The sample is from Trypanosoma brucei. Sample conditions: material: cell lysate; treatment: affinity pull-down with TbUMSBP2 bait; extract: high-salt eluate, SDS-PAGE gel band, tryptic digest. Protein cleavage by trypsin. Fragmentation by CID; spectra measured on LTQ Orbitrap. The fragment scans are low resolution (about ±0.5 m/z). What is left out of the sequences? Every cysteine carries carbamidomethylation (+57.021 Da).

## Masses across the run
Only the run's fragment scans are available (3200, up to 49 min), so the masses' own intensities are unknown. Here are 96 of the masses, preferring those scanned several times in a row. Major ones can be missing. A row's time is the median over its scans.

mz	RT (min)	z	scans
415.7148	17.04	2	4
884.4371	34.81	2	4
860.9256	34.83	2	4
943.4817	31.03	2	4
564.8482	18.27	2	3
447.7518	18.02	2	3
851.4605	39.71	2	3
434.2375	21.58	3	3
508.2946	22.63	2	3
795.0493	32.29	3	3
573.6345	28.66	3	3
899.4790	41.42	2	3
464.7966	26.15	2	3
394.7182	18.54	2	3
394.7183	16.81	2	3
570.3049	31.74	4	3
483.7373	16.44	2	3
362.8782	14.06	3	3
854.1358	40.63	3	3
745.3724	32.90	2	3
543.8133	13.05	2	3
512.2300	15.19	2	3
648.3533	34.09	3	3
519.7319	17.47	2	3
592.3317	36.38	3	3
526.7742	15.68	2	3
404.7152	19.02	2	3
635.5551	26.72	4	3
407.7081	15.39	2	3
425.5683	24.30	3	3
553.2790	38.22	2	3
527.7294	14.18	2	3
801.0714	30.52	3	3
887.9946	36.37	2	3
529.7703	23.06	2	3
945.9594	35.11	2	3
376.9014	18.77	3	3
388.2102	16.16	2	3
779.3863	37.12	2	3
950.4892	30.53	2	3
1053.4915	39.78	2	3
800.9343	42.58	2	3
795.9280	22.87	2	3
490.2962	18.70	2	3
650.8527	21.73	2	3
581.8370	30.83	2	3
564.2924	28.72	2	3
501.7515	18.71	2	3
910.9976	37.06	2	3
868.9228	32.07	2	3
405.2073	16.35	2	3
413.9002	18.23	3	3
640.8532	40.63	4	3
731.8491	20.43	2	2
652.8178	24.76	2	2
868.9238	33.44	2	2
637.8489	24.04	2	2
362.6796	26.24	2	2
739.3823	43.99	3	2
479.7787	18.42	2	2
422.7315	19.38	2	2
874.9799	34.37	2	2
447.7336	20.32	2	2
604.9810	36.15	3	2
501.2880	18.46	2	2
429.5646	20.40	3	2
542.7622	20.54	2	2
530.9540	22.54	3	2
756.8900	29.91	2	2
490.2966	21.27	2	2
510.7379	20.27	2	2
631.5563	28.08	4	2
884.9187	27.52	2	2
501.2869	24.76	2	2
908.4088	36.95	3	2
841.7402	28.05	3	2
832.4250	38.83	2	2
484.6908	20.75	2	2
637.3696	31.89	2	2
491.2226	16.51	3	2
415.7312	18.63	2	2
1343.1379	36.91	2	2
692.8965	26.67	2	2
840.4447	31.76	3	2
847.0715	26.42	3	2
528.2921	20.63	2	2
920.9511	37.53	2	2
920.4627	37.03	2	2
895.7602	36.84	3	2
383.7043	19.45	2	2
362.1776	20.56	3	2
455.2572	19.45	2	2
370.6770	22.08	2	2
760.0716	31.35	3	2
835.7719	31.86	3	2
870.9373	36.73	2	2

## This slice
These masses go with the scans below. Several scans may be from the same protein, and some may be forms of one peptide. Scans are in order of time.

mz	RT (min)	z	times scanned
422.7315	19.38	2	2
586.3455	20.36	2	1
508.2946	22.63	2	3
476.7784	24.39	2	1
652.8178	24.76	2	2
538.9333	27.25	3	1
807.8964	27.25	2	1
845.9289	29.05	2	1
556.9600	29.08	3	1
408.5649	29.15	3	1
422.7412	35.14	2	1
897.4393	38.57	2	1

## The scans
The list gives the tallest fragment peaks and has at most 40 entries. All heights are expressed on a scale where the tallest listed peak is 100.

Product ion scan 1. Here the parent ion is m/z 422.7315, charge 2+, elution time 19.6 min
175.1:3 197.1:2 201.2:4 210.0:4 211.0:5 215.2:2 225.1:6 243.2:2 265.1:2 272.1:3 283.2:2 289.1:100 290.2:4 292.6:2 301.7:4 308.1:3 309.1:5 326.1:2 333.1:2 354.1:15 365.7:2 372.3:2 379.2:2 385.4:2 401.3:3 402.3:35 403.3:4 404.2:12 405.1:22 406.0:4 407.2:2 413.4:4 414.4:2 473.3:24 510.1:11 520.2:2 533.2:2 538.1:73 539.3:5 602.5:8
Peptide: ELEAINR
Posterior probability: 0.95
Ions assigned: y1 = 175.1; a2 = 215.2; b2-H2O = 225.1; y2-NH3 = 272.1; y2 = 289.1; y5^2 = 301.7; b3-H2O = 354.1; y3 = 402.3; y3 M+1 = 403.3; y4 = 473.3; y5 = 602.5

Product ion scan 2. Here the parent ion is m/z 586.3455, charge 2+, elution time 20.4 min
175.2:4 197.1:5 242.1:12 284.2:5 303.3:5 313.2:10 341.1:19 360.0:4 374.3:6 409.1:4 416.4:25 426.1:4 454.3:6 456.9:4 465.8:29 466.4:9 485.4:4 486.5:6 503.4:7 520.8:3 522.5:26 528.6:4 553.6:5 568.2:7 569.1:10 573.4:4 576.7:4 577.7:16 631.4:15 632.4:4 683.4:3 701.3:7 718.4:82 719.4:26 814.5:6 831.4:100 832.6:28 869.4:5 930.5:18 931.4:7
Peptide: GALVISQEAKR
Posterior probability: 0.99
Ions assigned: y1 = 175.2; b3 = 242.1; y2 = 303.3; a4 = 313.2; b4 = 341.1; y3 = 374.3; y7^2 = 416.4; b5 = 454.3; y8^2 = 465.8; y4-H2O = 485.4; y4 = 503.4; y9^2 = 522.5; parent-H2O^2 = 577.7; y5 = 631.4; y5 M+1 = 632.4; y6-NH3 = 701.3; y6 = 718.4; y6 M+1 = 719.4; y7-NH3 = 814.5; y7 = 831.4; y7 M+1 = 832.6; b9 = 869.4; y8 = 930.5; y8 M+1 = 931.4

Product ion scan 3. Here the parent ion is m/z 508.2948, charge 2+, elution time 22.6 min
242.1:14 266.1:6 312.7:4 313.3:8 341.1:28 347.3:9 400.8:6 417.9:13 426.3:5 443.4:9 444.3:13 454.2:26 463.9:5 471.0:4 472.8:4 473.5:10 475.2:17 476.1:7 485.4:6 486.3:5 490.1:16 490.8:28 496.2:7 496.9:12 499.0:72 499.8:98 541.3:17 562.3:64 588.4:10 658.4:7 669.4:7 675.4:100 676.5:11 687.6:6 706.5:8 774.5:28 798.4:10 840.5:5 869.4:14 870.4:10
Compared with scan 2, the neutral mass is about 156.10 Da lighter. Recurring here: scan 2's b3, b4, b5 and b9. Moved by the same mass: that scan's y4 to 347.3 (y3 here), y5 to 475.2 (y4 here), y6 to 562.3 (y5 here), y7 to 675.4 (y6 here), y8 to 774.5 (y7 here).
Peptide: GALVISQEAK
Posterior probability: 0.99
Ions assigned: b3 = 242.1; a4 = 313.3; b4 = 341.1; y3 = 347.3; a5 = 426.3; y8^2 = 444.3; b5 = 454.2; y4 = 475.2; y4 M+1 = 476.1; parent-H2O^2 = 499.0; b6 = 541.3; y5 = 562.3; y6-NH3 = 658.4; b7 = 669.4; y6 = 675.4; y6 M+1 = 676.5; y7 = 774.5; b8 = 798.4; b9 = 869.4; b9 M+1 = 870.4

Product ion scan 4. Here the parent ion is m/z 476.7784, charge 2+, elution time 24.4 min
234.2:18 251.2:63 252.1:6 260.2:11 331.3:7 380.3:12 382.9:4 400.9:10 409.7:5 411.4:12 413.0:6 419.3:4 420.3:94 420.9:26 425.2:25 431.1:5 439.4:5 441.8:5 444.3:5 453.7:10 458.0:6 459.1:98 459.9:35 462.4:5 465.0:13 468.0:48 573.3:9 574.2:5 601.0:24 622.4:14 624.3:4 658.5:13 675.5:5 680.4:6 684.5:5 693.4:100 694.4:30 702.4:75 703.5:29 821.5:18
Peptide: LHEELAKL
Posterior probability: 0.99
Ions assigned: b2-NH3 = 234.2; b2 = 251.2; y2 = 260.2; y3 = 331.3; b3 = 380.3; b7^2 or y7-H2O^2 = 411.4; y7^2 = 420.3; y4 = 444.3; parent-H2O^2 = 468.0; y5 = 573.3; b5 = 622.4; y6-H2O = 684.5; b6 = 693.4; b6 M+1 = 694.4; y6 = 702.4; y6 M+1 = 703.5; b7 = 821.5

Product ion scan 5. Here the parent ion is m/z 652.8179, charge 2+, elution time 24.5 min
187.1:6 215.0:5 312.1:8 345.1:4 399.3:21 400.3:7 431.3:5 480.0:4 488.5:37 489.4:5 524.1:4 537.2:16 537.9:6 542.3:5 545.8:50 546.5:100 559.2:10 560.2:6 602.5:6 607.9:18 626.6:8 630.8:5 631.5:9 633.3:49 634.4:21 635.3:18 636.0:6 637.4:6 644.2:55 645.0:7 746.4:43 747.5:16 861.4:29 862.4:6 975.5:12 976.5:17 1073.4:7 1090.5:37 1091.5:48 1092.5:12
Peptide: TIDNDLSFSHR
Posterior probability: 0.99
Ions assigned: a2 = 187.1; b2 = 215.0; b3-H2O or y2 = 312.1; y3 = 399.3; y3 M+1 = 400.3; y7^2 = 431.3; y8^2 = 488.5; b5-NH3 = 542.3; y9^2 = 545.8; y4 = 546.5; b5 = 559.2; y10^2 = 602.5; y5 = 633.3; y5 M+1 = 634.4; parent-H2O^2 = 644.2; y6 = 746.4; y6 M+1 = 747.5; y7 = 861.4; y7 M+1 = 862.4; y8 = 975.5; b9-NH3 = 976.5; y9-NH3 = 1073.4; y9 = 1090.5

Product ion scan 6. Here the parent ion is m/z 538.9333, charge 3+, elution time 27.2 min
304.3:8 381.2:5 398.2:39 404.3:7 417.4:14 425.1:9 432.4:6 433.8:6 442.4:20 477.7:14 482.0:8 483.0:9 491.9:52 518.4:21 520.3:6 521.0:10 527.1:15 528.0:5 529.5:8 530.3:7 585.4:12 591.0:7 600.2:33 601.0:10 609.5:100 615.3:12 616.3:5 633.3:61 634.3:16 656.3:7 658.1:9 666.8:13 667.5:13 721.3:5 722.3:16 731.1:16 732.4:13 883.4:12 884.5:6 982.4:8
Peptide: GPQDPKEMVDTLER
Posterior probability: 0.99
Ions assigned: y2 = 304.3; b4-NH3 = 381.2; b4 = 398.2; y3 = 417.4; y7^2 = 432.4; b8^2 = 442.4; b9^2 = 491.9; y4 = 518.4; y13^3 = 520.3; b11-H2O^2 = 591.0; b11^2 = 600.2; y10^2 = 609.5; y5-H2O = 615.3; y5 = 633.3; y5 M+1 = 634.3; b12^2 = 656.3; y11-H2O^2 = 658.1; y11^2 = 666.8; b13^2 = 721.3; y12^2 = 731.1; b8 = 883.4; b8 M+1 = 884.5; b9 = 982.4

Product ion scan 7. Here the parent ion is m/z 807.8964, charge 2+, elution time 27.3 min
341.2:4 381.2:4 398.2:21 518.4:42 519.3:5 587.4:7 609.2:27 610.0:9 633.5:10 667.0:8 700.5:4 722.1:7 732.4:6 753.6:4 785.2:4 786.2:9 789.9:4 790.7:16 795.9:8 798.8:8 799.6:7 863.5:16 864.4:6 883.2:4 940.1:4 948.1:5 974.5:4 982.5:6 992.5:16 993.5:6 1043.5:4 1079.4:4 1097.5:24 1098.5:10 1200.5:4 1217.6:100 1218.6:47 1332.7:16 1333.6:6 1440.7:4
Same neutral mass as scan 6, at another charge and at about the same time. Shared peaks include that scan's b4, b9, y4, y5, y10^2 and y11^2.
Peptide: GPQDPKEMVDTLER
Posterior probability: 0.99
Ions assigned: b4-NH3 = 381.2; b4 = 398.2; y4 = 518.4; y4 M+1 = 519.3; y10^2 = 609.2; y5 = 633.5; y11^2 = 667.0; y6 = 732.4; parent-H2O^2 = 798.8; y7 = 863.5; y7 M+1 = 864.4; y8-H2O = 974.5; b9 = 982.5; y8 = 992.5; y8 M+1 = 993.5; b10-H2O = 1079.4; b10 = 1097.5; b10 M+1 = 1098.5; y10 = 1217.6; y10 M+1 = 1218.6; y11 = 1332.7; y11 M+1 = 1333.6; b13 = 1440.7

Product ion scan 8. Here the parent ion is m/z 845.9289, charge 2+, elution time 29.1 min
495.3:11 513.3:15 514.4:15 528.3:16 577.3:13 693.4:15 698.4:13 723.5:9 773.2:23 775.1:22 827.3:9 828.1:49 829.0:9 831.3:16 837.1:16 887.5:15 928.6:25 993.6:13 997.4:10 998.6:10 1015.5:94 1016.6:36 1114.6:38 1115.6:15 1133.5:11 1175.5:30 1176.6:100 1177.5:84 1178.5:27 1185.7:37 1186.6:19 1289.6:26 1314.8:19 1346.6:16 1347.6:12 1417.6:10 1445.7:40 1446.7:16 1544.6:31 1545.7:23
Peptide: not identified

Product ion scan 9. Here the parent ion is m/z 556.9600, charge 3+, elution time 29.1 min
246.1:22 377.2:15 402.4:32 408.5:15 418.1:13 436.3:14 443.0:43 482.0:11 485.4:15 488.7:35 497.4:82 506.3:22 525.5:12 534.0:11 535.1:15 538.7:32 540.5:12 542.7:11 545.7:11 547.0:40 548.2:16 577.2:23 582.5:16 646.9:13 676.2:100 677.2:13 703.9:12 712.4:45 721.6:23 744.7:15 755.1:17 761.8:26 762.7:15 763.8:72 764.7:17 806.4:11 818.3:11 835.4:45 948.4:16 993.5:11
Peptide: AAYAEAVSANYGVGVVK
Posterior probability: 0.99
Ions assigned: y2 = 246.1; b4 = 377.2; y4 = 402.4; y8^2 or b9^2 = 418.1; y10^2 = 497.4; b5 = 506.3; y11^2 = 547.0; b6 = 577.2; y12^2 = 582.5; y13^2 = 646.9; b7 = 676.2; b7 M+1 = 677.2; b15^2 = 712.4; y7 = 721.6; y15-H2O^2 = 755.1; b16^2 = 761.8; y15^2 = 763.8; y8 = 835.4; b10 = 948.4; y10 = 993.5

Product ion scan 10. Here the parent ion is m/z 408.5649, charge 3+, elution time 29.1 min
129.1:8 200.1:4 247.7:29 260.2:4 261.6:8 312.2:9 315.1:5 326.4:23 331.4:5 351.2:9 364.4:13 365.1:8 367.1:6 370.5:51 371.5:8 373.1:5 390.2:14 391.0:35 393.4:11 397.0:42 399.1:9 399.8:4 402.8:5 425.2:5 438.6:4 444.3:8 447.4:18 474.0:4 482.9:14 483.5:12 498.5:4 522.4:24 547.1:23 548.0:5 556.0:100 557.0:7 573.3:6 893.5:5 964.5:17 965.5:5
Compared with scan 4, the neutral mass is about 271.13 Da heavier. Recurring here: that scan's y2, y3, y4 and y5. Shifted by that mass: scan 4's b2 to 522.4 (b4 here), b5 to 893.5 (b7 here), b6 to 964.5 (b8 here).
Peptide: DRLHEELAKL
Posterior probability: 0.99
Ions assigned: y2 = 260.2; b4^2 = 261.6; b5^2 = 326.4; y3 = 331.4; b9^3 = 365.1; y9^3 = 370.5; b6^2 = 391.0; parent-H2O^3 = 402.8; y4 = 444.3; b7^2 = 447.4; b8-H2O^2 = 474.0; b8^2 = 482.9; b4 = 522.4; b9^2 = 547.1; y5 = 573.3; b7 = 893.5; b8 = 964.5; b8 M+1 = 965.5

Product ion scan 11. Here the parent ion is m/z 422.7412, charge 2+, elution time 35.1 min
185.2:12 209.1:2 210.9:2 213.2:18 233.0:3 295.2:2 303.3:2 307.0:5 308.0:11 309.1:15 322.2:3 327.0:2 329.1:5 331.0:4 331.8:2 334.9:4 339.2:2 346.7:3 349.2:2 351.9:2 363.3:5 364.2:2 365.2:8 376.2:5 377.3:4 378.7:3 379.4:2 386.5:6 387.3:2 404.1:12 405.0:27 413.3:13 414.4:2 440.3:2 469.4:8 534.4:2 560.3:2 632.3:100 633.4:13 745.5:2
Peptide: VLM(ox)VGGPR
Posterior probability: 0.85
Ions assigned: a2 = 185.2; b2 = 213.2; y3 = 329.1; y6 = 632.3; y6 M+1 = 633.4; y7 = 745.5

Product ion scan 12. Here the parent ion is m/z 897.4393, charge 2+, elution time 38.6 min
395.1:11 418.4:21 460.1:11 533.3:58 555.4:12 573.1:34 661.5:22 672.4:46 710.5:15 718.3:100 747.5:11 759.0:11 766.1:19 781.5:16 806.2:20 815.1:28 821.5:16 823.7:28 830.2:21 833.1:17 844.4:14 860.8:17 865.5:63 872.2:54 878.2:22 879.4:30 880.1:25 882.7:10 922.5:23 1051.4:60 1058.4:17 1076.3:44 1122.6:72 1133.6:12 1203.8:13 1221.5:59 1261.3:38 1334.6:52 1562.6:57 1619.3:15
Peptide: SCVIIVAEGFGQDWGR
Posterior probability: 0.99
Ions assigned: y3 = 418.4; b4 = 460.1; y4 = 533.3; b5-H2O = 555.4; b5 = 573.1; y5 = 661.5; b6 = 672.4; y6 = 718.3; a8 = 844.4; y7 = 865.5; b8 = 872.2; y8 = 922.5; y9 = 1051.4; b10-H2O = 1058.4; b10 = 1076.3; y10 = 1122.6; b11 = 1133.6; y11 = 1221.5; y12 = 1334.6; b14 = 1562.6

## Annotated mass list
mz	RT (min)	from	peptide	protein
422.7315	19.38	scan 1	ELEAINR	pfk
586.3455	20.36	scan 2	GALVISQEAKR	pfk
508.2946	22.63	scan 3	GALVISQEAK	pfk
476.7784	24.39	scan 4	LHEELAKL	pfk
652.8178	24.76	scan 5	TIDNDLSFSHR	pfk
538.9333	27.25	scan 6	GPQDPKEMVDTLER	pfk
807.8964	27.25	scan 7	GPQDPKEMVDTLER	pfk
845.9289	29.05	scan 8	not assigned	-
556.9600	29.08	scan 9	AAYAEAVSANYGVGVVK	pfk
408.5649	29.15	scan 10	DRLHEELAKL	pfk
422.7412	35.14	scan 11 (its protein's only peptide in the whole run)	VLM(ox)VGGPR	Tb07.5F10.440 (rests on one peptide)
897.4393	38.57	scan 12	SCVIIVAEGFGQDWGR	pfk

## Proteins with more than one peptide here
- Scans 1, 2, 3, 4, 5, 6, 7, 9, 10 and 12: 9 peptides of ATP-dependent 6-phosphofructokinase (pfk, O15648). These scans cover residues 174-187, 204-214, 227-237, 254-270, 318-333, 469-475 and 478-487 of its 487 residues.